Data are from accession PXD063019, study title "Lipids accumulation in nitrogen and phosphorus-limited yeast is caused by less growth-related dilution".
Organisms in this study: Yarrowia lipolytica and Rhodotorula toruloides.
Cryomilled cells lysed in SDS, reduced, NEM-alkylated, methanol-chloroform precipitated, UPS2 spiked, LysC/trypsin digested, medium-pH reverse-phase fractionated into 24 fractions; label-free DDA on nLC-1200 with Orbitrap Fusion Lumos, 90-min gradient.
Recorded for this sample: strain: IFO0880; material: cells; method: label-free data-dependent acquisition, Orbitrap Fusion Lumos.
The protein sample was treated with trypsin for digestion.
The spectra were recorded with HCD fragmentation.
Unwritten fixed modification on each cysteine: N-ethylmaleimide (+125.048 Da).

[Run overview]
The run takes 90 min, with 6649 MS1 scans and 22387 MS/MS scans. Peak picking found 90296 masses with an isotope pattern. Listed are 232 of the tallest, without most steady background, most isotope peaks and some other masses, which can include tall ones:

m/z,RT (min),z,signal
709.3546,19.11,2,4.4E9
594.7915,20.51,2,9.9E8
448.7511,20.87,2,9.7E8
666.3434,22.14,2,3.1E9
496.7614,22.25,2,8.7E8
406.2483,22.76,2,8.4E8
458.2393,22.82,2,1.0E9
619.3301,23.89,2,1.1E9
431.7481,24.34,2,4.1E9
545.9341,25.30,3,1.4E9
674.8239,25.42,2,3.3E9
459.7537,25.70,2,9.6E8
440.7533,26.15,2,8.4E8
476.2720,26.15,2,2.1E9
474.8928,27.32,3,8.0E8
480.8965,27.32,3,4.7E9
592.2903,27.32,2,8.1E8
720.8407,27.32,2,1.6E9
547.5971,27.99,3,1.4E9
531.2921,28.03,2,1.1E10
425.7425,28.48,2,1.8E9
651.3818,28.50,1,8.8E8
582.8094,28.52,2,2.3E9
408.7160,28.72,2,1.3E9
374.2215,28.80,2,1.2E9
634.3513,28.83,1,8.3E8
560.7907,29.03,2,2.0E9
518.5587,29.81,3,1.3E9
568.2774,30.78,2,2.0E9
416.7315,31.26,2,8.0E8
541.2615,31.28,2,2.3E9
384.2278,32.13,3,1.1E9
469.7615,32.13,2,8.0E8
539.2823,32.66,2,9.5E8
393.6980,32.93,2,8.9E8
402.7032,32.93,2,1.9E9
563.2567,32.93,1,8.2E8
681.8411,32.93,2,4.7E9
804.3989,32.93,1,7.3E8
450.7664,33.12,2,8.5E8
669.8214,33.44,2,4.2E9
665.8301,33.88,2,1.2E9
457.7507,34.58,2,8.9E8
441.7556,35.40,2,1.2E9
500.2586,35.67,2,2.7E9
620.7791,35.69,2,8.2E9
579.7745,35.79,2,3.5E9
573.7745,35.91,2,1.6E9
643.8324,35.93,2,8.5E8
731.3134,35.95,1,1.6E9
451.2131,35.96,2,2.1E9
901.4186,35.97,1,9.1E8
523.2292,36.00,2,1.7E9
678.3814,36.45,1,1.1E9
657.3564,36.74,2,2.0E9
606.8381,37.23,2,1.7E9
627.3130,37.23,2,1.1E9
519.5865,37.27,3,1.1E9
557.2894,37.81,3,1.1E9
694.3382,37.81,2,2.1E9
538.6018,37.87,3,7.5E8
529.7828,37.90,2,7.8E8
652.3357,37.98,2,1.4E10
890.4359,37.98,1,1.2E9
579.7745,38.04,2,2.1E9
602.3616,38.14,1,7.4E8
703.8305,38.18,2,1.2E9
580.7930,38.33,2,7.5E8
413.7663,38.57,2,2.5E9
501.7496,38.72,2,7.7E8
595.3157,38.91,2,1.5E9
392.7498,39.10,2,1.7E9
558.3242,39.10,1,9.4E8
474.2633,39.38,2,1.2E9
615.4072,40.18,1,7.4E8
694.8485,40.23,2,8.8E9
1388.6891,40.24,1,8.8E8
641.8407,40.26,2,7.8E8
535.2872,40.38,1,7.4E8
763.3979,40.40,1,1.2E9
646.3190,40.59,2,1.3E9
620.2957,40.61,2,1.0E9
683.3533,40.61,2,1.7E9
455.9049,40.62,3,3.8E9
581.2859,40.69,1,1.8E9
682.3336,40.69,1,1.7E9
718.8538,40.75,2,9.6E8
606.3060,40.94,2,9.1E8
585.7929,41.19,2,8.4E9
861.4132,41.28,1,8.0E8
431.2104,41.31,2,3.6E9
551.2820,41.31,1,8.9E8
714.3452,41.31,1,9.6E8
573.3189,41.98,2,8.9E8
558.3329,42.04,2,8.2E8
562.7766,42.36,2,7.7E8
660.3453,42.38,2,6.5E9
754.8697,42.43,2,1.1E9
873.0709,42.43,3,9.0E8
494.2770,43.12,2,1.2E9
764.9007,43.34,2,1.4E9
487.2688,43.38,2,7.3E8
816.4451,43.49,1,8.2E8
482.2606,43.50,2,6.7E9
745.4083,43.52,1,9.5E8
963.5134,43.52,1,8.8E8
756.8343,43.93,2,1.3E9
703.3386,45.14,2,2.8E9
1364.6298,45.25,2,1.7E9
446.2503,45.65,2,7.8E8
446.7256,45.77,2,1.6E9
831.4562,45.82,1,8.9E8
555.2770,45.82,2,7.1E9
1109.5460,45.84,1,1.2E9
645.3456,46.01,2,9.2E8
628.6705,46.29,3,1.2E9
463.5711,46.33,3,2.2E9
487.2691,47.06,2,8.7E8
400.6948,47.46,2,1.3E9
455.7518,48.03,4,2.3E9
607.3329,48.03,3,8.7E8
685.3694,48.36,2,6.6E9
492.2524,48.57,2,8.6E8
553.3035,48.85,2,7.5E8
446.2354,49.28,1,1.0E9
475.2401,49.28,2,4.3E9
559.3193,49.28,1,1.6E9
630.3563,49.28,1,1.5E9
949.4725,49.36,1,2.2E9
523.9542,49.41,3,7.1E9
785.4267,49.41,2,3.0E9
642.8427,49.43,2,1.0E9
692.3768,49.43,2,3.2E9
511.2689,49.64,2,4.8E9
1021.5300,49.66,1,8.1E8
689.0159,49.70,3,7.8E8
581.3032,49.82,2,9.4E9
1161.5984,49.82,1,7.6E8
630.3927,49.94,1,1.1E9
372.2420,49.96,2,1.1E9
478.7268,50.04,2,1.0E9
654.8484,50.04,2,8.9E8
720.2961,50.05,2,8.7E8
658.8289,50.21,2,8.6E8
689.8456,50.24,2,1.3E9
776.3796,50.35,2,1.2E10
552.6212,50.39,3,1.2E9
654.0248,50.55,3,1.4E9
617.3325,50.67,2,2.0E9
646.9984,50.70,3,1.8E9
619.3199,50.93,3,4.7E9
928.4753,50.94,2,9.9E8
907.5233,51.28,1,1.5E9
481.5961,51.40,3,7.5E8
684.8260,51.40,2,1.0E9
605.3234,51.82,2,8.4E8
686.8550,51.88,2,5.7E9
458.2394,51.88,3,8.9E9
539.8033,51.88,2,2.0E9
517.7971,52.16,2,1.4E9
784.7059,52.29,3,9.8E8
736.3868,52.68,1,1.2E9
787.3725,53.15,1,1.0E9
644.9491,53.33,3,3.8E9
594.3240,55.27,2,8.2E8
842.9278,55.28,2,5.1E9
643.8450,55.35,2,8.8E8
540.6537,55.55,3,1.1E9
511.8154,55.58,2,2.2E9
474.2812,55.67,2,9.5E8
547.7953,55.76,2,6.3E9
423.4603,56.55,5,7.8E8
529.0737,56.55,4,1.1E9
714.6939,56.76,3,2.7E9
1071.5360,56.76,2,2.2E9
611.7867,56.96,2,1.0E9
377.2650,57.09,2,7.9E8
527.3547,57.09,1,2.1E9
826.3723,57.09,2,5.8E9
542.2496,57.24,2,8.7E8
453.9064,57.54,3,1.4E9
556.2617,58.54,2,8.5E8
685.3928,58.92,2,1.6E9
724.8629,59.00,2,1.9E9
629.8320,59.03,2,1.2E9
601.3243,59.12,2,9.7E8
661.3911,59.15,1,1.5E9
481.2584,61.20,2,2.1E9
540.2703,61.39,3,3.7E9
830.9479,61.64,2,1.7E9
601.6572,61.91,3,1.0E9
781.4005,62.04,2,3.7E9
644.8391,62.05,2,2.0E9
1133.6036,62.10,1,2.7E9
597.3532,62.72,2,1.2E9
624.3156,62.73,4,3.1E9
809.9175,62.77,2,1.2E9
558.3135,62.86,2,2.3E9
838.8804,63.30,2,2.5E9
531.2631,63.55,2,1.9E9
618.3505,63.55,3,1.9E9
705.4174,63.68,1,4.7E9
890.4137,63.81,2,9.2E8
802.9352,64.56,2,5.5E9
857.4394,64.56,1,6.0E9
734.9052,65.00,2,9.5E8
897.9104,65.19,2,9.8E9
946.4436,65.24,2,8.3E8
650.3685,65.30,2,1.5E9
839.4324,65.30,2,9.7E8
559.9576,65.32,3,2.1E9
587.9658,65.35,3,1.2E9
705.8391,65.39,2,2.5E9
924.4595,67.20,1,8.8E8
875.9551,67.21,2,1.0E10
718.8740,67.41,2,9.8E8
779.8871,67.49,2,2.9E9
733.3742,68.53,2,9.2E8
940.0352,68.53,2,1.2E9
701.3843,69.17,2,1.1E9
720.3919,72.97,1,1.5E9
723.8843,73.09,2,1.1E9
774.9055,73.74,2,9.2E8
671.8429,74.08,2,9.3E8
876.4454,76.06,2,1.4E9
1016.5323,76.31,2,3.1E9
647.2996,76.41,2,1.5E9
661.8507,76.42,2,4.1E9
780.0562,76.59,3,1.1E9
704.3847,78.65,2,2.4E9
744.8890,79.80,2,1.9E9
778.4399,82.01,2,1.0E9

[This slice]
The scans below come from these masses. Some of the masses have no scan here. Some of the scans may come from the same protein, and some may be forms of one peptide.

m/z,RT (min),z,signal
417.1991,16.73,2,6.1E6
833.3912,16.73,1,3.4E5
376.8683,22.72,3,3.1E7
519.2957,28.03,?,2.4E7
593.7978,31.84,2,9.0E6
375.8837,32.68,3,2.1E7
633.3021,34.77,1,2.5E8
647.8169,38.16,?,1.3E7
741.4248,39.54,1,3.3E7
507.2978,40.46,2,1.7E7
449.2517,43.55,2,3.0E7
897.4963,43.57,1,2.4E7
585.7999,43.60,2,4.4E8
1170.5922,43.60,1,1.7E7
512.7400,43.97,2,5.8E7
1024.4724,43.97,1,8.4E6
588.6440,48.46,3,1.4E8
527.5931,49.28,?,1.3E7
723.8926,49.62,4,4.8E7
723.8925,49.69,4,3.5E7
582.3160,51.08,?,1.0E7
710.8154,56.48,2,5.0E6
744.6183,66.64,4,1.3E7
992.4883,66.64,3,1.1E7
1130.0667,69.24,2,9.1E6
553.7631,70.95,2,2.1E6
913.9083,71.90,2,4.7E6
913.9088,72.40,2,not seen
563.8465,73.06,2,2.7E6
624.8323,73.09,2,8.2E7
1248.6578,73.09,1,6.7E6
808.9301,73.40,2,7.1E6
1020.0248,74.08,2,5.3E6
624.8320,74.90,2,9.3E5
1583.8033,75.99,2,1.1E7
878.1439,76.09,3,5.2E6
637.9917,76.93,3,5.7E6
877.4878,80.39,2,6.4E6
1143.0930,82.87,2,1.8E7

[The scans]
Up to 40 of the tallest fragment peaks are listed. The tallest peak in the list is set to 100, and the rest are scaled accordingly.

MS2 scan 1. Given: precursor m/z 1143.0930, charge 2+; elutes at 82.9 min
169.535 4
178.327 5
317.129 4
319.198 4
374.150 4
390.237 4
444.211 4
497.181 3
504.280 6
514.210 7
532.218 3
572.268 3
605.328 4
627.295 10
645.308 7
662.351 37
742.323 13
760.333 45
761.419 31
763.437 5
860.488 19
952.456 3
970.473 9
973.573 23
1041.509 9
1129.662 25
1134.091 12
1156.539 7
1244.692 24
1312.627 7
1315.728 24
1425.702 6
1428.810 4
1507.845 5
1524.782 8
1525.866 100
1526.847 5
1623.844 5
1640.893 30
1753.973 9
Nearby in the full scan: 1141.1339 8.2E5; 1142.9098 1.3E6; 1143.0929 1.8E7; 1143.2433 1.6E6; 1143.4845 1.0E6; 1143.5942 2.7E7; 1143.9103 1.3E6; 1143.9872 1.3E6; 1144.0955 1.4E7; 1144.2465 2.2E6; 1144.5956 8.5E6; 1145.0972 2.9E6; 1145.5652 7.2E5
Peptide candidates:
1. MGQGGTLDPLADGVLVVGTNAATK [99%]
Matched peaks:
1525.866 y16
760.333 b8
662.351 y7
761.419 y8
1640.893 y17
1129.662 y12
1315.728 y14
1244.692 y13
973.573 y10
860.488 y9
742.323 b8-H2O
1134.091 parent-H2O²⁺
627.295 b7-H2O
1753.973 y18
970.473 b10
1041.509 b11
1524.782 b16
645.308 b7
1312.627 b14
514.210 b6-H2O
1156.539 b12
1425.702 b15
504.280 y5
1507.845 y16-H2O
763.437 y16²⁺
1623.844 b17
1428.810 y15
319.198 y3
317.129 b3
605.328 y6
390.237 y4
374.150 b4
532.218 b6
952.456 b10-H2O

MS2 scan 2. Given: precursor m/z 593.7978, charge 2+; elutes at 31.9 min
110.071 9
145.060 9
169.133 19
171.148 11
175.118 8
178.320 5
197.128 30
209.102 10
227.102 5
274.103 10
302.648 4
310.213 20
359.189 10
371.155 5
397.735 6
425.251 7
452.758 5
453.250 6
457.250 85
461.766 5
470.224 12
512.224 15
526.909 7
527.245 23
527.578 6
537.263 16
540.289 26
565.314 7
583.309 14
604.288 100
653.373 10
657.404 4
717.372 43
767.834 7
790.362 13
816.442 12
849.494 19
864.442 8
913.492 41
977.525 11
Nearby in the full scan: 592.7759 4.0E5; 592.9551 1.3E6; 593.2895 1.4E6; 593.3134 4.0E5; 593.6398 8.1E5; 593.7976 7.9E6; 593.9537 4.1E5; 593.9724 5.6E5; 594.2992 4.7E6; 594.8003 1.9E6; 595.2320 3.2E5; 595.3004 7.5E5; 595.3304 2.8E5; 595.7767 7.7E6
Peptide candidates:
1. SGEPVLPQGM[Oxidation]R [99%]
Matched peaks:
604.288 y5
457.250 y8²⁺
717.372 y6
913.492 y8
197.128 int. PV
540.289 y5-CH4SO
310.213 int. PVL
169.133 int. PV-CO
849.494 y8-CH4SO
583.309 b6
470.224 b5
816.442 y7
274.103 b3
653.373 y6-CH4SO
359.189 y6²⁺
145.060 b2
175.118 y1
425.251 y8-CH4SO²⁺
371.155 b4
227.102 int. EP
302.648 y5²⁺

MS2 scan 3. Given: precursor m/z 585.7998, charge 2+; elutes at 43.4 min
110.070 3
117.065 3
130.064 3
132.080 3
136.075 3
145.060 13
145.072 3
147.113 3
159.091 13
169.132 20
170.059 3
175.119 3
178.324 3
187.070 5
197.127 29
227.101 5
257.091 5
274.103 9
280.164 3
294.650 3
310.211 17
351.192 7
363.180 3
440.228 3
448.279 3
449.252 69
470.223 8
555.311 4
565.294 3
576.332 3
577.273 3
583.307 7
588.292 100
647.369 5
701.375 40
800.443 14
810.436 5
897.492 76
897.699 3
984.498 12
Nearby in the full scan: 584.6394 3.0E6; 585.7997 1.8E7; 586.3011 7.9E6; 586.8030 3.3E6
Against scan 2, this peptide measures about 16.00 Da lighter. Shared peaks include scan 2's b2, b3, b5, b6 and y1. Moved by the same mass, divided by the ion's charge: that scan's y5 to 588.292, y5²⁺ to 294.650, y6 to 701.375, y6²⁺ to 351.192, y7 to 800.443.
Peptide candidates:
1. SGEPVLPQGMR [99%]
Matched peaks:
588.292 y5
897.492 y8
449.252 y8²⁺
701.375 y6
197.127 int. PV
169.132 int. PV-CO
310.211 int. PVL
800.443 y7
145.060 b2
274.103 b3
470.223 b5
351.192 y6²⁺
583.307 b6
187.070 int. GE
227.101 int. EP
555.311 a6
363.180 y3
175.119 y1
117.065 a2
294.650 y5²⁺
565.294 b6-H2O
Probable co-eluting peptide: WSSYAQSLTK/2 at m/z 585.79, with y1 147.113, y4 448.279, y5 576.332, y6 647.369, y7 810.436, y9 984.498

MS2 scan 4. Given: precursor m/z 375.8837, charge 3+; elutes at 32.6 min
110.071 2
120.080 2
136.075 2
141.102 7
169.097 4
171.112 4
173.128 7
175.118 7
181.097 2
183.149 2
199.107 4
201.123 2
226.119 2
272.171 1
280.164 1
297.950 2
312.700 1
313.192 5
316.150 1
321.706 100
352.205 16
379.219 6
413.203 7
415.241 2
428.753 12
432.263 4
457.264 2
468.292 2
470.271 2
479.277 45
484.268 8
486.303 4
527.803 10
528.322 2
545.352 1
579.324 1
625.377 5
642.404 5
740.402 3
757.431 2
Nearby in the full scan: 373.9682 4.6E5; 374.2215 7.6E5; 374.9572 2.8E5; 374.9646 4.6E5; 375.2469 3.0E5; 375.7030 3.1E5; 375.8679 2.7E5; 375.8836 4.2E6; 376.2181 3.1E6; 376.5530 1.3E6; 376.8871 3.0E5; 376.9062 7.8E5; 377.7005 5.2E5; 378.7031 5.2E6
Peptide candidates:
1. APTVDPLTRR [99%]
Matched peaks:
321.706 y5²⁺
479.277 y8²⁺
352.205 y9³⁺
428.753 y7²⁺
527.803 y9²⁺
413.203 int. PTVD
173.128 int. TV-CO
175.118 y1
141.102 a2
379.219 y6²⁺
642.404 y5
313.192 y5-NH3²⁺
625.377 y5-NH3
199.107 int. PT
171.112 int. PT-CO
432.263 y3
169.097 b2
740.402 y6-NH3
470.271 y8-H2O²⁺
415.241 y3-NH3
528.322 y4-NH3
468.292 int. PLTR
757.431 y6
181.097 int. PT-H2O
201.123 int. TV
312.700 y5-H2O²⁺
545.352 y4
316.150 int. TVD

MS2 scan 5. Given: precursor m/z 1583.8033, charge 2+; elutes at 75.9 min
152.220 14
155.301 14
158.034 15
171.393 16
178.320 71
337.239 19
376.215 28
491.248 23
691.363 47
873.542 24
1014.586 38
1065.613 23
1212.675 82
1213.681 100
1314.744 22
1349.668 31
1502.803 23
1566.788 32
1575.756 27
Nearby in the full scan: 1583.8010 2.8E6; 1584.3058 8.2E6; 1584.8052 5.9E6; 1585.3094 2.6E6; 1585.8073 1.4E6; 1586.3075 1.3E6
Peptide candidates:
1. GVISNPTLTTYSSADSATSTPTPLITVDASAK [60%]
2. something unlisted [40%]
Matched peaks:
1213.681 y12 iso1
1212.675 y12
691.363 y7
1014.586 y10
376.215 y4
491.248 y5

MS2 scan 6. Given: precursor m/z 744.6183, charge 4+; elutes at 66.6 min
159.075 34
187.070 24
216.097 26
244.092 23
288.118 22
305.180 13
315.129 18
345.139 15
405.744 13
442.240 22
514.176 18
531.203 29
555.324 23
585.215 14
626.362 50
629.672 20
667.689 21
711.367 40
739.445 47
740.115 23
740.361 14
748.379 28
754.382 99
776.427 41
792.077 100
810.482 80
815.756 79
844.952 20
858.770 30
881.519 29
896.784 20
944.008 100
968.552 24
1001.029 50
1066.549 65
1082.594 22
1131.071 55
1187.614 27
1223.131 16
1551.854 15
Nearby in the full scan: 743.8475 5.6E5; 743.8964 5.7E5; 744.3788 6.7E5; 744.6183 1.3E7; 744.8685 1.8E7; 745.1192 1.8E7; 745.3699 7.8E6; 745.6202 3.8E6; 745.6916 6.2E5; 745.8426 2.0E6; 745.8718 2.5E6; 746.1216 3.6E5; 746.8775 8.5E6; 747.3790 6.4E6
Peptide candidates:
1. DATNEALEMNPTHPTSLANSAALALHTGK [99%]
Matched peaks:
944.008 y19²⁺
792.077 y23³⁺
754.382 y22³⁺
810.482 y8
815.756 y24³⁺
1066.549 y21²⁺
1131.071 y22²⁺
1001.029 y20²⁺
626.362 y6
739.445 y7
776.427 y16²⁺
711.367 y21³⁺
159.075 a2
858.770 y25³⁺
531.203 b5
881.519 y9
1187.614 y23²⁺
216.097 int. TN
187.070 b2
968.552 y10
740.115 parent-H2O⁴⁺
244.092 int. NE
555.324 y5
288.118 b3
1082.594 y11
442.240 y4
667.689 y20³⁺
629.672 y19³⁺
896.784 y26³⁺
844.952 y17²⁺
315.129 int. NEA
514.176 b5-NH3
1223.131 y24²⁺
345.139 int. TNE
1551.854 y16
740.361 parent-NH3⁴⁺
585.215 b6-NH3
305.180 y3
405.744 y8²⁺

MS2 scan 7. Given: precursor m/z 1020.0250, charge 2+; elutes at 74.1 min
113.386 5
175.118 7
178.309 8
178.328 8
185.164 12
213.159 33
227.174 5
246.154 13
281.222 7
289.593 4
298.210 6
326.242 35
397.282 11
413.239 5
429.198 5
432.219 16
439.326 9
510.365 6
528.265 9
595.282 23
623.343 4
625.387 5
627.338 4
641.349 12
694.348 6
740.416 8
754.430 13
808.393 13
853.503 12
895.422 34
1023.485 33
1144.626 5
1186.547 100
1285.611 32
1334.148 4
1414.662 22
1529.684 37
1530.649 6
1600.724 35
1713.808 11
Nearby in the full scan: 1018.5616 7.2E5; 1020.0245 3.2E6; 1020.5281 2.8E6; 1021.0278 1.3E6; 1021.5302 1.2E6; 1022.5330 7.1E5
Peptide candidates:
1. LVLLADEVYQSNVYGEAR [99%]
Matched peaks:
1186.547 y10
1529.684 y13
1600.724 y14
326.242 b3
895.422 y8
1023.485 y9
213.159 b2
1285.611 y11
595.282 y5
1414.662 y12
432.219 y4
808.393 y7
754.430 b7
246.154 y2
853.503 b8
185.164 a2
397.282 int. VLLA
1713.808 y15
439.326 b4
175.118 y1
510.365 b5
694.348 y6
298.210 int. LLA
413.239 int. LLAD
227.174 int. LL
1144.626 b10
625.387 b6
429.198 int. LADE

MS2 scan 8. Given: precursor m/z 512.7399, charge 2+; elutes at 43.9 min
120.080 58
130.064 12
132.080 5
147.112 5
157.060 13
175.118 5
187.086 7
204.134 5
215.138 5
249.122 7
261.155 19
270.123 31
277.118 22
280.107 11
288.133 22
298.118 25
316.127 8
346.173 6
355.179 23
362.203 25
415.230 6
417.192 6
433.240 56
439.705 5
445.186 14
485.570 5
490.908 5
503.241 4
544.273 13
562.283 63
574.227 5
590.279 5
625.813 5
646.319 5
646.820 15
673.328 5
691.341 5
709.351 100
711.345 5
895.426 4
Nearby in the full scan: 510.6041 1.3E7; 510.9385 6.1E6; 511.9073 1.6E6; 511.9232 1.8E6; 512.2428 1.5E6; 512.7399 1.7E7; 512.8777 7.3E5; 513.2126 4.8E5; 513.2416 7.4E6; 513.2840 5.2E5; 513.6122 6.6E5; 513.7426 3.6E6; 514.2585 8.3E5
Peptide candidates:
1. EWFEATGGK [99%]
Matched peaks:
709.351 y7
562.283 y6
120.080 F immonium
433.240 y5
298.118 b2-H2O
362.203 y4
355.179 y7²⁺
288.133 a2
277.118 int. FE
261.155 y3
445.186 b3-H2O
544.273 y6-H2O
316.127 b2
249.122 int. FE-CO
346.173 y7-H2O²⁺
415.230 y5-H2O
439.705 y8-NH3²⁺
691.341 y7-H2O
204.134 y2
574.227 b4-H2O
147.112 y1
895.426 y8

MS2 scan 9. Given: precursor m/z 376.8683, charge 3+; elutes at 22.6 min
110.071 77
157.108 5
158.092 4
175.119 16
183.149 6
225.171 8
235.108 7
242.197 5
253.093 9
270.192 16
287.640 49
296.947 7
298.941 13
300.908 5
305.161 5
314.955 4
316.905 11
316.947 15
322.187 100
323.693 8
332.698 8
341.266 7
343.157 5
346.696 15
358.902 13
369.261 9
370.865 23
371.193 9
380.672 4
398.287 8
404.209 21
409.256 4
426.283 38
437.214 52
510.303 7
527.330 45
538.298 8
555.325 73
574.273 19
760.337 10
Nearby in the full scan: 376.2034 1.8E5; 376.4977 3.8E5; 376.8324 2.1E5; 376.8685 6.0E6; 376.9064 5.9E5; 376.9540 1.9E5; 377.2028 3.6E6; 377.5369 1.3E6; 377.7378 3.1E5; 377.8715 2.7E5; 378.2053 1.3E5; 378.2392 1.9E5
Peptide candidates:
1. RLVGEHDFR [99%]
Matched peaks:
322.187 y2
110.071 H immonium
555.325 b5
437.214 y3
287.640 y4²⁺
527.330 a5
426.283 b4
370.865 parent-H2O³⁺
404.209 b7²⁺
574.273 y4
175.119 y1
270.192 b2
346.696 b6²⁺
760.337 y6
253.093 int. HD
369.261 b3
371.193 parent-NH3³⁺
538.298 b5-NH3
398.287 a4
341.266 a3
343.157 y5-H2O²⁺
305.161 y2-NH3
157.108 y1-H2O
242.197 a2
409.256 b4-NH3
380.672 y6²⁺
158.092 y1-NH3

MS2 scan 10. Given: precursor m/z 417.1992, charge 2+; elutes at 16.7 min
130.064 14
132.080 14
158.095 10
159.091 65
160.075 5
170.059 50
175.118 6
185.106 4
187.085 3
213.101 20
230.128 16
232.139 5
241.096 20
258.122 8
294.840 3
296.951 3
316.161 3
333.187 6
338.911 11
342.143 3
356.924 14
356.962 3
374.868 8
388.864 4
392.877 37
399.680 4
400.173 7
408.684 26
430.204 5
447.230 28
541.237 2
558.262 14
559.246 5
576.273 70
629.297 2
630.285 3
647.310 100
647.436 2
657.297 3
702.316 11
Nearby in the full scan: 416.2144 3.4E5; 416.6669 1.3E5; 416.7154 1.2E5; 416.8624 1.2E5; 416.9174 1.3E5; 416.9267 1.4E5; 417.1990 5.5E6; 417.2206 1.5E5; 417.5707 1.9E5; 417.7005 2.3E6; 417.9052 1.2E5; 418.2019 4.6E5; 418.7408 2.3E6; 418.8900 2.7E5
Peptide candidates:
1. WAENTGR [99%]
Matched peaks:
647.310 y6
576.273 y5
159.091 W immonium
447.230 y4
408.684 parent-NH3²⁺
230.128 a2
558.262 y5-H2O
158.095 y1-NH3
258.122 b2
175.118 y1
333.187 y3
559.246 y5-NH3
430.204 y4-NH3
232.139 y2
630.285 y6-NH3
316.161 y3-NH3
629.297 y6-H2O

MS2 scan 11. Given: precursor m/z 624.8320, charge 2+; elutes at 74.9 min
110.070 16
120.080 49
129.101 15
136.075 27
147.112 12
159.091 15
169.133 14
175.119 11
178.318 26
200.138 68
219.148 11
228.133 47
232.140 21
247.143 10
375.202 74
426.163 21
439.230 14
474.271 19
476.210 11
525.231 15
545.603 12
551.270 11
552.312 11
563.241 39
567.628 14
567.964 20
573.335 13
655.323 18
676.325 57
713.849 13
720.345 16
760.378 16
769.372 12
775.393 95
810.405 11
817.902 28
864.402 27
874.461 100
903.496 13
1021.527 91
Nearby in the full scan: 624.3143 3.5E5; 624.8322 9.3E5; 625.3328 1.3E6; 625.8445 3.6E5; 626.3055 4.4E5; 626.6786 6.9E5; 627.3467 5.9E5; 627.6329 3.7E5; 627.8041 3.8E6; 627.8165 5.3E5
Peptide candidates:
1. NLFVVLSEN[Deamidated]GR [98%]
Matched peaks:
874.461 y8
775.393 y7
1021.527 y9
375.202 b3
200.138 a2
676.325 y6
120.080 F immonium
228.133 b2
563.241 y5
232.140 y2
474.271 b4
573.335 b5
219.148 int. FV-CO
175.119 y1
476.210 y4
247.143 int. FV

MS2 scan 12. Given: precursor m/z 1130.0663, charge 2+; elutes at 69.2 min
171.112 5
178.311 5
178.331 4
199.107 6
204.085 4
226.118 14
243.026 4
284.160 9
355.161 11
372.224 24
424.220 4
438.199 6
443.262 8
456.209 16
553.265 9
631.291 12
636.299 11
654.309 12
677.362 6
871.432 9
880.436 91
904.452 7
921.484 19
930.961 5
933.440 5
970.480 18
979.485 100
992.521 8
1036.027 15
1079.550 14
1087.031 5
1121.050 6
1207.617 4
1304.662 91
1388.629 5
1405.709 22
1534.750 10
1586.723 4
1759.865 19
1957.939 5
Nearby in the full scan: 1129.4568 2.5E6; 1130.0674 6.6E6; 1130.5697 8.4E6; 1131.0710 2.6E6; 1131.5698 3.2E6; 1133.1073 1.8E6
Peptide candidates:
1. TSIPTPQETPGASAPFSFAPQK [99%]
Matched peaks:
979.485 y19²⁺
1304.662 y13
880.436 y17²⁺
372.224 y3
1405.709 y14
1759.865 y17
921.484 y8
970.480 y19-H2O²⁺
456.209 int. TPQE
1036.027 y20²⁺
226.118 int. PQ
1079.550 y10
654.309 int. PTPQET
355.161 int. PQE
1534.750 y15
284.160 b3-H2O
871.432 y17-H2O²⁺
553.265 int. PTPQE
443.262 y4
992.521 y9
904.452 y8-NH3
677.362 y6
199.107 int. PT
930.961 y18²⁺
171.112 int. PT-CO
424.220 int. PTPQ
1207.617 y12

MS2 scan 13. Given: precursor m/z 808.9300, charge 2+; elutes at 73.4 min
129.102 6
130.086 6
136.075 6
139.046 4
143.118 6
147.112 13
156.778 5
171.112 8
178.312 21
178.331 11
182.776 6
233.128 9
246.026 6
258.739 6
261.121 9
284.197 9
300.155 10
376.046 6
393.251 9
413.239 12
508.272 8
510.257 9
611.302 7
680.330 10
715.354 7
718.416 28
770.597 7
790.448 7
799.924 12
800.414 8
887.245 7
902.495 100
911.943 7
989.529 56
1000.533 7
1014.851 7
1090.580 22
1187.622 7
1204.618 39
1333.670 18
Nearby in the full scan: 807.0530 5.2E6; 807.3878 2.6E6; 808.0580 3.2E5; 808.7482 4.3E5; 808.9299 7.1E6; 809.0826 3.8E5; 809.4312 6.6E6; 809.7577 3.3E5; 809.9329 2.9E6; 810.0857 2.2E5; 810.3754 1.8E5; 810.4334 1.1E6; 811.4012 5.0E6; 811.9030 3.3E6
Peptide candidates:
1. IGLENTSPSPIDFVK [99%]
Matched peaks:
902.495 y8
989.529 y9
1204.618 y11
718.416 y6
1090.580 y10
1333.670 y12
147.112 y1
799.924 parent-H2O²⁺
413.239 b4
300.155 int. GLE
510.257 b5-NH3
284.197 b3
393.251 y3
508.272 y4
800.414 parent-NH3²⁺
171.112 b2
715.354 b7
611.302 b6-NH3
130.086 y1-NH3
129.102 y1-H2O
143.118 a2

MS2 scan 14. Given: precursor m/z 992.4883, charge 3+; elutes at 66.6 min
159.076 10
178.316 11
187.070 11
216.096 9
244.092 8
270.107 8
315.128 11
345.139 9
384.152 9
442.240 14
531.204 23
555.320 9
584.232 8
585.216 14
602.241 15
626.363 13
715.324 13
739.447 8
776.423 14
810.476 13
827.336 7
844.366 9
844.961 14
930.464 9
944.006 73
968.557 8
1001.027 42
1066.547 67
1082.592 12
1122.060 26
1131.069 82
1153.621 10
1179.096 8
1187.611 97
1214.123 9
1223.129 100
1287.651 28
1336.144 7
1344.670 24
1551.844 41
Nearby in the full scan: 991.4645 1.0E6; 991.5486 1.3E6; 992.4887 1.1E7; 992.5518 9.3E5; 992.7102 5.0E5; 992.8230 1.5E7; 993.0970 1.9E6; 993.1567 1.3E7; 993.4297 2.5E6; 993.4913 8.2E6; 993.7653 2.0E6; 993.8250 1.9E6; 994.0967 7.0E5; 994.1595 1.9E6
The same neutral mass as scan 6, in a different charge state and at about the same time. The peaks in common include that scan's y16²⁺, y17²⁺, y19²⁺, y20²⁺, y21²⁺, y22²⁺, y23²⁺ and y24²⁺.
Peptide candidates:
1. DATNEALEMNPTHPTSLANSAALALHTGK [99%]
Matched peaks:
1223.129 y24²⁺
1187.611 y23²⁺
1131.069 y22²⁺
944.006 y19²⁺
1066.547 y21²⁺
1001.027 y20²⁺
1551.844 y16
1287.651 y25²⁺
1122.060 y22-H2O²⁺
1344.670 y26²⁺
531.204 b5
602.241 b6
585.216 b6-NH3
776.423 y16²⁺
844.961 y17²⁺
442.240 y4
626.363 y6
810.476 y8
715.324 b7
1082.592 y11
187.070 b2
315.128 int. NEA
1153.621 y12
159.076 a2
555.320 y5
930.464 y27³⁺
844.366 b8
1214.123 y24-H2O²⁺
345.139 int. TNE
216.096 int. TN
384.152 b4-H2O
1179.096 y23-NH3²⁺
244.092 int. NE
968.557 y10
270.107 b3-H2O
584.232 b6-H2O
739.447 y7
827.336 b8-NH3
1336.144 b26²⁺

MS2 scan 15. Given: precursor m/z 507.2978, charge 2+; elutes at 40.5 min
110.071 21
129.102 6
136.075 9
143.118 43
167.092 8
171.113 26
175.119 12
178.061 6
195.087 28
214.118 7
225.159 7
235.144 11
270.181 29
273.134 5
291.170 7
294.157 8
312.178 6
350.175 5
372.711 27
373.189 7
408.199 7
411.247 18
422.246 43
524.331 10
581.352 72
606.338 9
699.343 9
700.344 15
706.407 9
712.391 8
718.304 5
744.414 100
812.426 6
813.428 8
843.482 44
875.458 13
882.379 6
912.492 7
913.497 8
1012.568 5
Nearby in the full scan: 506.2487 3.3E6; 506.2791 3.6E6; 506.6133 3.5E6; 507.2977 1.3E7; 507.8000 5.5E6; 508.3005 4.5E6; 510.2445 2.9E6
Peptide candidates:
1. GIVYGIVHR [99%]
Matched peaks:
744.414 y6
581.352 y5
843.482 y7
143.118 a2
422.246 y7²⁺
270.181 b3
372.711 y6²⁺
171.113 b2
110.071 H immonium
411.247 y3
175.119 y1
524.331 y4
136.075 Y immonium
312.178 y2

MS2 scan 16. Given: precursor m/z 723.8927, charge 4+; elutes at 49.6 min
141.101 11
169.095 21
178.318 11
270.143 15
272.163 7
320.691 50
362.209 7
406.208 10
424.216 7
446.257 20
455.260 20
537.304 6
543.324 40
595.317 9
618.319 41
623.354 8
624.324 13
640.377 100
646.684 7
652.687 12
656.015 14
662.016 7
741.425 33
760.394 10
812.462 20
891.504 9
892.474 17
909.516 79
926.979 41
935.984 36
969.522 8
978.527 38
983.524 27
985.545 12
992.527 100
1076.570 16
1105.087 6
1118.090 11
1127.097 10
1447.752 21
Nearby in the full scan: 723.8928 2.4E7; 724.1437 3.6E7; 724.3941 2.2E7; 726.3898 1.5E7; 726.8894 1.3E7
Peptide candidates:
1. SSTSLRQPKPPMHPPAASLPATPPASIR [90%]
Matched peaks:
992.527 b19²⁺
640.377 y6
909.516 y9
320.691 y6²⁺
926.979 b18-H2O²⁺
543.324 y5
935.984 b18²⁺
741.425 y7
983.524 b19-H2O²⁺
169.095 int. PA
1447.752 b13
446.257 y9-H2O²⁺
455.260 y9²⁺
812.462 y8
892.474 b17²⁺
1076.570 b21²⁺
270.143 int. PAT
624.324 b18³⁺
985.545 b9
1118.090 b22-H2O²⁺
141.101 int. PA-CO
1127.097 b22²⁺
760.394 b7
595.317 b17³⁺
891.504 y9-H2O
623.354 y6-NH3
662.016 b19³⁺
362.209 y7-H2O²⁺
424.216 int. PPAAS
272.163 y5²⁺
537.304 int. PPAASL

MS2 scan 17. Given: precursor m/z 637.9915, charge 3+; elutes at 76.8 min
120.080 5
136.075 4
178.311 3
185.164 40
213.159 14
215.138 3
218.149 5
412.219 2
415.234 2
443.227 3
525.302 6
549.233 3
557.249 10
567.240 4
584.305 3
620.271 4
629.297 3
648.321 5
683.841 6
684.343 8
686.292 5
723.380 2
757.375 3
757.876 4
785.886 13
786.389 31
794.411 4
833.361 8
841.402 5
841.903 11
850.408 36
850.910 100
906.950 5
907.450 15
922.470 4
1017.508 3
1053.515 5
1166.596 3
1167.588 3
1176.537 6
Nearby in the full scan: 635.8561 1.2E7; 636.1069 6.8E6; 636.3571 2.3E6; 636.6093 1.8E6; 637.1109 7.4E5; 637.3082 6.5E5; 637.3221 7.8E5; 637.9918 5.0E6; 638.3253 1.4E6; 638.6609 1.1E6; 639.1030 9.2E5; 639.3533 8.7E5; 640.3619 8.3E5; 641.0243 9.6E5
Peptide candidates:
1. VIEGFAELMQAYRGEAK [99%]
Matched peaks:
185.164 a2
850.408 y15²⁺
213.159 b2
785.886 y14²⁺
841.903 y15-NH3²⁺
684.343 y12²⁺ iso1
683.841 y12²⁺
120.080 F immonium
841.402 y15-H2O²⁺
648.321 y11²⁺
1053.515 y9
906.950 y16²⁺
218.149 y2
757.876 y13²⁺ iso1
136.075 Y immonium
794.411 y7
922.470 y8
757.375 y13²⁺
1166.596 y10
723.380 y6

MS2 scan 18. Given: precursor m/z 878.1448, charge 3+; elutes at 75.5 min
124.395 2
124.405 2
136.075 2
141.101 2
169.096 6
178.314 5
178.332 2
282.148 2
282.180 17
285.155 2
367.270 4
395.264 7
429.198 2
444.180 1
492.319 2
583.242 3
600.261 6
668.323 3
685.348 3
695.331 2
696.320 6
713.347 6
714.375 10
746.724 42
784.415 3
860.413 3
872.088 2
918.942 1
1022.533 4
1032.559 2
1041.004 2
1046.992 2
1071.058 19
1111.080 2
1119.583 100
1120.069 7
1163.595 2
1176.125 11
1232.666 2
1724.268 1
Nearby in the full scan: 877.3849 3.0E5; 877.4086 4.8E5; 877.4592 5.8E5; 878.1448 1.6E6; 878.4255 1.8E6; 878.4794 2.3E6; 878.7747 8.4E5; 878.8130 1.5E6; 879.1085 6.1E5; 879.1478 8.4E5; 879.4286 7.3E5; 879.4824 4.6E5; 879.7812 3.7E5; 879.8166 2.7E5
Peptide candidates:
1. PAILPPPGLAALSQGPRPSSASGFSTR [60%]
2. something unlisted [40%]
Matched peaks:
1119.583 y23²⁺
1071.058 y22²⁺
282.180 b3
1176.125 y24²⁺
395.264 b4
169.096 b2
367.270 a4
1022.533 y21²⁺
784.415 y24³⁺
1232.666 y25²⁺
1111.080 y23-NH3²⁺
492.319 b5
141.101 a2

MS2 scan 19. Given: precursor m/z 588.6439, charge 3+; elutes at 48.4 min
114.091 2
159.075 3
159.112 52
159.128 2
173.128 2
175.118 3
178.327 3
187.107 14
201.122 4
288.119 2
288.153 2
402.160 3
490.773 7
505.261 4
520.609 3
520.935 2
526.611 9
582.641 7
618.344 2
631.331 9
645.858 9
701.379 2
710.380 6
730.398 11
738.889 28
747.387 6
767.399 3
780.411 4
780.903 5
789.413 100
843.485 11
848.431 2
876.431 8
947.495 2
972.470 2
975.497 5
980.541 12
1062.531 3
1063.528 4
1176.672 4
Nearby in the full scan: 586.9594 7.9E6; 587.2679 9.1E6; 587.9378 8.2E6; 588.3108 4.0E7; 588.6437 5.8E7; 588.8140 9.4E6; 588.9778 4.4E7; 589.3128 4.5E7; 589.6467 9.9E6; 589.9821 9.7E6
Peptide candidates: no confident match

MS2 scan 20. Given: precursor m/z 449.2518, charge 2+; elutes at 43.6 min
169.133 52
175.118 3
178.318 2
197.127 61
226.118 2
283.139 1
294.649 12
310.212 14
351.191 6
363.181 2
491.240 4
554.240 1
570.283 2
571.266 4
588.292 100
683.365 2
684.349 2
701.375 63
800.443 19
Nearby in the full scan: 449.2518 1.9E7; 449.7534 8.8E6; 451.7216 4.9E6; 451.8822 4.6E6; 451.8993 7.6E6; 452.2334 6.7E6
Relative to scan 3, the neutral mass is about 273.10 Da lighter. The peaks in common include that scan's y1, y3, y5, y5²⁺, y6, y6²⁺ and y7. Moved by the same mass: scan 3's b5 to 197.127 (b2 here), b6 to 310.212 (b3 here).
Peptide candidates:
1. PVLPQGMR [99%]
Matched peaks:
588.292 y5
701.375 y6
197.127 b2
169.133 a2
800.443 y7
310.212 b3
294.649 y5²⁺
351.191 y6²⁺
491.240 y4
571.266 y5-NH3
175.118 y1
363.181 y3
684.349 y6-NH3
226.118 int. PQ
283.139 int. PQG

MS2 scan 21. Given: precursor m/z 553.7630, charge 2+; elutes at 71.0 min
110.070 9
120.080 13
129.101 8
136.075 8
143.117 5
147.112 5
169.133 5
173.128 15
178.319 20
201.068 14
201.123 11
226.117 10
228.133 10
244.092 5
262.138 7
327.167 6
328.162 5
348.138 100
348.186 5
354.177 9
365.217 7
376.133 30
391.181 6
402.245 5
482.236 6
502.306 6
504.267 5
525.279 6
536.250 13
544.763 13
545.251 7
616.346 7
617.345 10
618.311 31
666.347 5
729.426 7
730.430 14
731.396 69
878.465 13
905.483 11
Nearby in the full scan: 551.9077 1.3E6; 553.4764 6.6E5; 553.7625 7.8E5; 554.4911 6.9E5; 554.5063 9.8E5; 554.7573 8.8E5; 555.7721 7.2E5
Peptide candidates:
1. CFINLEDK [99%]
Matched peaks:
348.138 a2
731.396 y6
618.311 y5
376.133 b2
201.068 a1
120.080 F immonium
878.465 y7
544.763 parent-H2O²⁺
228.133 int. IN
129.101 y1-H2O
545.251 parent-NH3²⁺
262.138 y2
391.181 y3
504.267 y4
147.112 y1

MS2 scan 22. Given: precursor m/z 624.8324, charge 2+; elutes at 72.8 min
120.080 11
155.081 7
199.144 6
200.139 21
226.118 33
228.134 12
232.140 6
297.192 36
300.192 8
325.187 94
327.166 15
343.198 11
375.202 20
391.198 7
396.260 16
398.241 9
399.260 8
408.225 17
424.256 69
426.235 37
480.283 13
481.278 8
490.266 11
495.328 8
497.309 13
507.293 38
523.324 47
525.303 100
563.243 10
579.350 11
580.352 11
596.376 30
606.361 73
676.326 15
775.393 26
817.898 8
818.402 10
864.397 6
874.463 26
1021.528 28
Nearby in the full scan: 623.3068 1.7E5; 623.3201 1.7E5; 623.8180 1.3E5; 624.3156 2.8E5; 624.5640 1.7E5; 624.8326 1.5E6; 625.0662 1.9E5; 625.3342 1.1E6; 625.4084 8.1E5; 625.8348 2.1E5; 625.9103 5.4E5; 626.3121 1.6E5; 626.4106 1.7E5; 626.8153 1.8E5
The same precursor as scan 11, but 2 min earlier. Recurring here: scan 11's b2, b3, y2, y5, y6, y7, y8 and y9.
Peptide candidates:
1. NLFVVLSEN[Deamidated]GR [90%]
Matched peaks:
1021.528 y9
775.393 y7
874.463 y8
200.139 a2
375.202 b3
676.326 y6
228.134 b2
120.080 F immonium
563.243 y5
232.140 y2

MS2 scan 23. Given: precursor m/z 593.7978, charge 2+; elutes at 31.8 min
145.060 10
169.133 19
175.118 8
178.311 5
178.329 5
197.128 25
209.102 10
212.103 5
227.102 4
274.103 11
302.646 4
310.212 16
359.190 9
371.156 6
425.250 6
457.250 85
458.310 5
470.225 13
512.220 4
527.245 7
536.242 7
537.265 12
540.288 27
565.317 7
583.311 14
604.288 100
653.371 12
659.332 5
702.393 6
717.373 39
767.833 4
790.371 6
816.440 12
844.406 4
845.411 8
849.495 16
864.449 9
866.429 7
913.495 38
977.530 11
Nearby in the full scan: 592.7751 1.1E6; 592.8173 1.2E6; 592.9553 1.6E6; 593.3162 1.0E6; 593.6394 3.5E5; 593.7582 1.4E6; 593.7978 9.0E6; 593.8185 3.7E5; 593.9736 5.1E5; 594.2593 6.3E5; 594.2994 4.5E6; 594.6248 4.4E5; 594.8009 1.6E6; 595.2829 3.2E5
The same precursor as scan 2 and at about the same time. Recurring here: that scan's y1, y5, y5²⁺, y6, y6²⁺, y7, y8 and y8²⁺.
Peptide candidates:
1. SGEPVLPQGM[Oxidation]R [99%]
Matched peaks:
604.288 y5
457.250 y8²⁺
717.373 y6
913.495 y8
540.288 y5-CH4SO
197.128 int. PV
169.133 int. PV-CO
310.212 int. PVL
849.495 y8-CH4SO
583.311 b6
470.225 b5
653.371 y6-CH4SO
816.440 y7
274.103 b3
145.060 b2
359.190 y6²⁺
175.118 y1
425.250 y8-CH4SO²⁺
371.156 b4
227.102 int. EP
302.646 y5²⁺

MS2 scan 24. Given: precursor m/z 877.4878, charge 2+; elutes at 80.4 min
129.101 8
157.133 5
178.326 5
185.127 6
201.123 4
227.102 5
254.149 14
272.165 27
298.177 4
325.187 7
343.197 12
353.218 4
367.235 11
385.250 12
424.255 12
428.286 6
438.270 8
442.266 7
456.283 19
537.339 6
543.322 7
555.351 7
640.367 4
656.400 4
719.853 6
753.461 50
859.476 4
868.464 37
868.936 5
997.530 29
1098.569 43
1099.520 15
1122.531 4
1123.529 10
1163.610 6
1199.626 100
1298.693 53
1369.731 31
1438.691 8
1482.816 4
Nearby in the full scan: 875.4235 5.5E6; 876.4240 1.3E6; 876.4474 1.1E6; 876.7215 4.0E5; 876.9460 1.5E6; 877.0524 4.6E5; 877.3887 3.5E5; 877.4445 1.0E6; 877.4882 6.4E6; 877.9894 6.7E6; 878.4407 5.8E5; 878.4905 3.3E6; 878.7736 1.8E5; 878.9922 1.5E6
Peptide candidates:
1. ALSLAVTTEDPISALPR [99%]
Matched peaks:
1199.626 y11
1298.693 b13
753.461 y7
1098.569 b11
868.464 b9-H2O
1369.731 b14
997.530 y9
272.165 b3
456.283 b5
254.149 b3-H2O
385.250 b4
367.235 b4-H2O
438.270 b5-H2O
543.322 y5
555.351 b6
185.127 b2
537.339 b6-H2O
428.286 a5
157.133 a2
298.177 int. PIS
1482.816 b15
201.123 int. LS
656.400 b7

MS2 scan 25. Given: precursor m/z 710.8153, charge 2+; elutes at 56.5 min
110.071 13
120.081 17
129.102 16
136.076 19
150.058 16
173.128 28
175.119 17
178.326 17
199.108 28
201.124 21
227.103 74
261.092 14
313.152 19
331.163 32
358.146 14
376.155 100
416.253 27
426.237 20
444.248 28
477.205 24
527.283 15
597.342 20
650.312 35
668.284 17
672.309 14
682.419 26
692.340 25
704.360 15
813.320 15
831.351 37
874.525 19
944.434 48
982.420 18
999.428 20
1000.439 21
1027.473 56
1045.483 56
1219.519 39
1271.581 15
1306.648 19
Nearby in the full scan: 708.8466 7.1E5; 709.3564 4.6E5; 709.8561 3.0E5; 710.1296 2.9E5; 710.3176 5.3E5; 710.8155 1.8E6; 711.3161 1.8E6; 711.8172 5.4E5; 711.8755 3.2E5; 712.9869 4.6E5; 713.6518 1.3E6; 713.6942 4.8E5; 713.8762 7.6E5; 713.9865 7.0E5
Peptide candidates:
1. VTGYCVACPEK as its M+1 isotope [40%]
2. something unlisted [60%]
Matched peaks:
1219.519 y9
173.128 a2
201.124 b2
1000.439 y7 iso1
999.428 y7
136.076 Y immonium
982.420 y7-NH3
129.102 y1-H2O
672.309 y5

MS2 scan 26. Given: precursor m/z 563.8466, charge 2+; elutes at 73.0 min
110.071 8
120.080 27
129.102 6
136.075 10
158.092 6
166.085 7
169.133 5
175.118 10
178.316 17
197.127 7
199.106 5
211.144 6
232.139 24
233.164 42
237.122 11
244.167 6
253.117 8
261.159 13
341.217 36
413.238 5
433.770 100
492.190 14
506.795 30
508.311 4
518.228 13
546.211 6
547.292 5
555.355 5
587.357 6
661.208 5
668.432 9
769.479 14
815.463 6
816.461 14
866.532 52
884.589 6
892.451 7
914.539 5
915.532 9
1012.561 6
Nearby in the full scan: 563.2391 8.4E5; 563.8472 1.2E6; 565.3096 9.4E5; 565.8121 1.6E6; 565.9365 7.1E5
Peptide candidates:
1. LFPTITIPPK [99%]
Matched peaks:
433.770 y8²⁺
866.532 y8
233.164 a2
341.217 y3
120.080 F immonium
769.479 y7
261.159 b2
668.432 y6
211.144 int. IP
129.102 y1-H2O
244.167 y2
199.106 int. PT
413.238 int. PTIT

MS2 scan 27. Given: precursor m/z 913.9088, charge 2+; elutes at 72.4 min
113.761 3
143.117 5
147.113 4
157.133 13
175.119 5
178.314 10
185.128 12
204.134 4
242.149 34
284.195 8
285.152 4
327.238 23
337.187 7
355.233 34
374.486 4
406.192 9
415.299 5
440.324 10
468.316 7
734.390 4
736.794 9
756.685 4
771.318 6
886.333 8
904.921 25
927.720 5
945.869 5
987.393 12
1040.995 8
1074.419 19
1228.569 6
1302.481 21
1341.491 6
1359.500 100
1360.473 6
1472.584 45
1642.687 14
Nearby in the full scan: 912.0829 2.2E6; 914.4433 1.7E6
Peptide candidates:
1. AIGLLGCSTDSYDSDGK [99%]
Matched peaks:
1359.500 y12
1472.584 y13
242.149 b3
355.233 b4
327.238 a4
1302.481 y11
1074.419 y10
1642.687 y15
157.133 a2
185.128 b2
987.393 y9
440.324 a5
406.192 y4
736.794 y13²⁺
886.333 y8
284.195 int. IGL
468.316 b5
771.318 y7
1341.491 y12-H2O
204.134 y2
147.113 y1

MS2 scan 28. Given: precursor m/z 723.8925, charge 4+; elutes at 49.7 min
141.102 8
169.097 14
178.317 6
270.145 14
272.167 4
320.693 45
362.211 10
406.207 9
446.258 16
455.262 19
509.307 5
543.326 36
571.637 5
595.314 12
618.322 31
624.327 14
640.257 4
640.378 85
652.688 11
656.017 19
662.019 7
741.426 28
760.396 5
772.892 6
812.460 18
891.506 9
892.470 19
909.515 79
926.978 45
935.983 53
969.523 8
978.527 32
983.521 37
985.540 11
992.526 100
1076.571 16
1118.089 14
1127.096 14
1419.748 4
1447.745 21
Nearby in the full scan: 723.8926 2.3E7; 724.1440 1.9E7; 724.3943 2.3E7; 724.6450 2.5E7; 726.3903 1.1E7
Same precursor as scan 16 and at about the same time. The peaks in common include that scan's y5, y5²⁺, y6, y6²⁺, y7, y8, y9 and y9²⁺.
Peptide candidates:
1. SSTSLRQPKPPMHPPAASLPATPPASIR [90%]
Matched peaks:
992.526 b19²⁺
640.378 y6
909.515 y9
935.983 b18²⁺
926.978 b18-H2O²⁺
320.693 y6²⁺
983.521 b19-H2O²⁺
543.326 y5
741.426 y7
1447.745 b13
892.470 b17²⁺
455.262 y9²⁺
812.460 y8
1076.571 b21²⁺
446.258 y9-H2O²⁺
1118.089 b22-H2O²⁺
624.327 b18³⁺
270.145 int. PAT
1127.096 b22²⁺
169.097 int. PA
595.314 b17³⁺
985.540 b9
362.211 y7-H2O²⁺
891.506 y9-H2O
141.102 int. PA-CO
662.019 b19³⁺
760.396 b7
571.637 b16³⁺
272.167 y5²⁺
1419.748 a13

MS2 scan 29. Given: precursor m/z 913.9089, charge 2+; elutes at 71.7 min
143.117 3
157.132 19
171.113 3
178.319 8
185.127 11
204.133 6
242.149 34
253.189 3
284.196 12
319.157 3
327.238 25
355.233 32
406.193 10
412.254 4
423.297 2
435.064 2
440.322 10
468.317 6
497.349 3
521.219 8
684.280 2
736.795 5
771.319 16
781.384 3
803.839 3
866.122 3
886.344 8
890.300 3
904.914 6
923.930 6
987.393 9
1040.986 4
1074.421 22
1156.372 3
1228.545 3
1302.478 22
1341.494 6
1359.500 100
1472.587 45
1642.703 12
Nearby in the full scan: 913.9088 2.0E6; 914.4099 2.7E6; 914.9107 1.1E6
Same precursor as scan 27. Recurring here: that scan's y8, y9, y10, y11, y12, y13, y13²⁺ and y15.
Peptide candidates:
1. AIGLLGCSTDSYDSDGK [99%]
Matched peaks:
1359.500 y12
1472.587 y13
242.149 b3
355.233 b4
327.238 a4
1302.478 y11
1074.421 y10
157.132 a2
771.319 y7
284.196 int. IGL
1642.703 y15
185.127 b2
406.193 y4
440.322 a5
987.393 y9
521.219 y5
886.344 y8
1341.494 y12-H2O
204.133 y2
468.317 b5
904.914 parent-H2O²⁺
736.795 y13²⁺
143.117 int. IG-CO
319.157 y3
171.113 int. IG
684.280 y6

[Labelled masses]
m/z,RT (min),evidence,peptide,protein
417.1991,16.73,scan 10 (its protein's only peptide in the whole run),WAENTGR,Cysteine synthase 1 (A0A2T0AF42) (rests on one peptide)
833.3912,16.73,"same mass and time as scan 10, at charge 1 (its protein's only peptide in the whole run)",WAENTGR,Cysteine synthase 1 (A0A2T0AF42) (rests on one peptide)
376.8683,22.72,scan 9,RLVGEHDFR,Pseudouridine synthase (A0A2T0ABM9)
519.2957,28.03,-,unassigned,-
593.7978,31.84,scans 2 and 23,SGEPVLPQGM[Oxidation]R,DUF431-domain-containing protein (A0A2S9ZZY7)
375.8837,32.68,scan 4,APTVDPLTRR,GAF domain-containing protein (A0A0K3CAH2)
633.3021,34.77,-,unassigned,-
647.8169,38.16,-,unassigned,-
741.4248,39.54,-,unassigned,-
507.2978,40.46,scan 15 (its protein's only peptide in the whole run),GIVYGIVHR,"ATP synthase F(0) complex subunit e, mitochondrial (A0A511K8S9) (rests on one peptide)"
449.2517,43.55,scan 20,PVLPQGMR,DUF431-domain-containing protein (A0A2S9ZZY7)
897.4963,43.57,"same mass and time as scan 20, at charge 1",PVLPQGMR,DUF431-domain-containing protein (A0A2S9ZZY7)
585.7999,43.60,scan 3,SGEPVLPQGMR,DUF431-domain-containing protein (A0A2S9ZZY7)
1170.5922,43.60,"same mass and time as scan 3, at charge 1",SGEPVLPQGMR,DUF431-domain-containing protein (A0A2S9ZZY7)
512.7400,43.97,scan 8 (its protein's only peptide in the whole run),EWFEATGGK,Signal recognition particle subunit SRP68 (A0A0K3CEU5) (rests on one peptide)
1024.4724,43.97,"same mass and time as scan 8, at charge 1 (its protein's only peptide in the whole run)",EWFEATGGK,Signal recognition particle subunit SRP68 (A0A0K3CEU5) (rests on one peptide)
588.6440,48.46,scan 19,unassigned,-
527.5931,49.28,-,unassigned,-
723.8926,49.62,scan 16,SSTSLRQPKPPMHPPAASLPATPPASIR,GAF domain-containing protein (A0A0K3CAH2)
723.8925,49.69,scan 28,SSTSLRQPKPPMHPPAASLPATPPASIR,GAF domain-containing protein (A0A0K3CAH2)
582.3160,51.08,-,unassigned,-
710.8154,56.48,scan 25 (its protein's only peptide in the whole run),VTGYCVACPEK as its M+1 isotope (only a guess),"BY PROTMAP: gi|472582699|gb|EMS20377.1| DNA repair protein rad5 [Rhodosporidium toruloides NP11] gi|647398979|emb|CDR43343.1| RHTO0S08e00232g1_1 [Rhodosporidium toruloides] (A0A0K3CI20), if the peptide is right (rests on one peptide)"
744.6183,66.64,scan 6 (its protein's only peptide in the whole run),DATNEALEMNPTHPTSLANSAALALHTGK,BY PROTMAP: gi|342321061|gb|EGU12999.1| Proteophosphoglycan ppg4 [Rhodotorula glutinis ATCC 204091] (A0A0K3CBP0) (rests on one peptide)
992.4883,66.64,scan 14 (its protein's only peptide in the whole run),DATNEALEMNPTHPTSLANSAALALHTGK,BY PROTMAP: gi|342321061|gb|EGU12999.1| Proteophosphoglycan ppg4 [Rhodotorula glutinis ATCC 204091] (A0A0K3CBP0) (rests on one peptide)
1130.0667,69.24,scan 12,TSIPTPQETPGASAPFSFAPQK,Transport protein particle complex subunit (A0A0K3CC45)
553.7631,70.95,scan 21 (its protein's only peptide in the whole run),CFINLEDK,NECAP PHear domain-containing protein (A0A0K3C762) (rests on one peptide)
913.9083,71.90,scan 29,AIGLLGCSTDSYDSDGK,tRNA pseudouridine(55) synthase (A0A061APH0)
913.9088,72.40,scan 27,AIGLLGCSTDSYDSDGK,tRNA pseudouridine(55) synthase (A0A061APH0)
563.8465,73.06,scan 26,LFPTITIPPK,Glutamate pyruvate transaminase (A0A0K3CM97)
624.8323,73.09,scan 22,NLFVVLSEN[Deamidated]GR,"ATP synthase subunit 5, mitochondrial (A0A061AY40)"
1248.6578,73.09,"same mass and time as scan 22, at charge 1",NLFVVLSEN[Deamidated]GR,"ATP synthase subunit 5, mitochondrial (A0A061AY40)"
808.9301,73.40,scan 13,IGLENTSPSPIDFVK,Transport protein particle complex subunit (A0A0K3CC45)
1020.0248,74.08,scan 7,LVLLADEVYQSNVYGEAR,Glutamate pyruvate transaminase (A0A0K3CM97)
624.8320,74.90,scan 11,NLFVVLSEN[Deamidated]GR,"ATP synthase subunit 5, mitochondrial (A0A061AY40)"
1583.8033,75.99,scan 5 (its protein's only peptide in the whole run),GVISNPTLTTYSSADSATSTPTPLITVDASAK (uncertain),"BY PROTMAP: gi|472584252|gb|EMS21858.1| RNase P subunit p30 family protein [Rhodosporidium toruloides NP11] gi|647394423|emb|CDR35652.1| RHTO0S01e04104g1_1 [Rhodosporidium toruloides] (A0A0K3CLA7), if the peptide is right (rests on one peptide)"
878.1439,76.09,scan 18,PAILPPPGLAALSQGPRPSSASGFSTR (uncertain),"GAF domain-containing protein (A0A0K3CAH2), if the peptide is right"
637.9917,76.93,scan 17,VIEGFAELMQAYRGEAK,"ATP synthase subunit 5, mitochondrial (A0A061AY40)"
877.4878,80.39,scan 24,ALSLAVTTEDPISALPR,GAF domain-containing protein (A0A0K3CAH2)
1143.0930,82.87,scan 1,MGQGGTLDPLADGVLVVGTNAATK,tRNA pseudouridine(55) synthase (A0A061APH0)

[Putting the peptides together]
- Scans 1, 27 and 29: 2 peptides of tRNA pseudouridine(55) synthase (RHTO0S_02e04676g, A0A061APH0). These scans cover residues 72-95 and 109-125 of its 403 residues.
- Scans 2, 3, 20 and 23: 2 peptides of DUF431-domain-containing protein (AAT19DRAFT_10178, A0A2S9ZZY7). These scans cover residues 185-195 of its 227 residues.
- Scans 4, 16, 24 and 28: 3 peptides of GAF domain-containing protein (FGENESH: predicted gene_2.570, A0A0K3CAH2). These scans cover residues 76-85, 467-494 and 528-544 of its 686 residues. Scan 18 may belong here too.
- Scans 7 and 26: 2 peptides of Glutamate pyruvate transaminase (FGENESH: predicted gene_10.293, A0A0K3CM97). These scans cover residues 304-321 and 451-460 of its 531 residues.
- Scans 11, 17 and 22: 2 peptides of ATP synthase subunit 5, mitochondrial (RHTO0S_06e10308g, A0A061AY40). These scans cover residues 104-114 and 121-137 of its 212 residues.
- Scans 12 and 13: 2 peptides of Transport protein particle complex subunit (FGENESH: predicted gene_3.504, A0A0K3CC45). These scans cover residues 192-213 and 983-997 of its 1432 residues.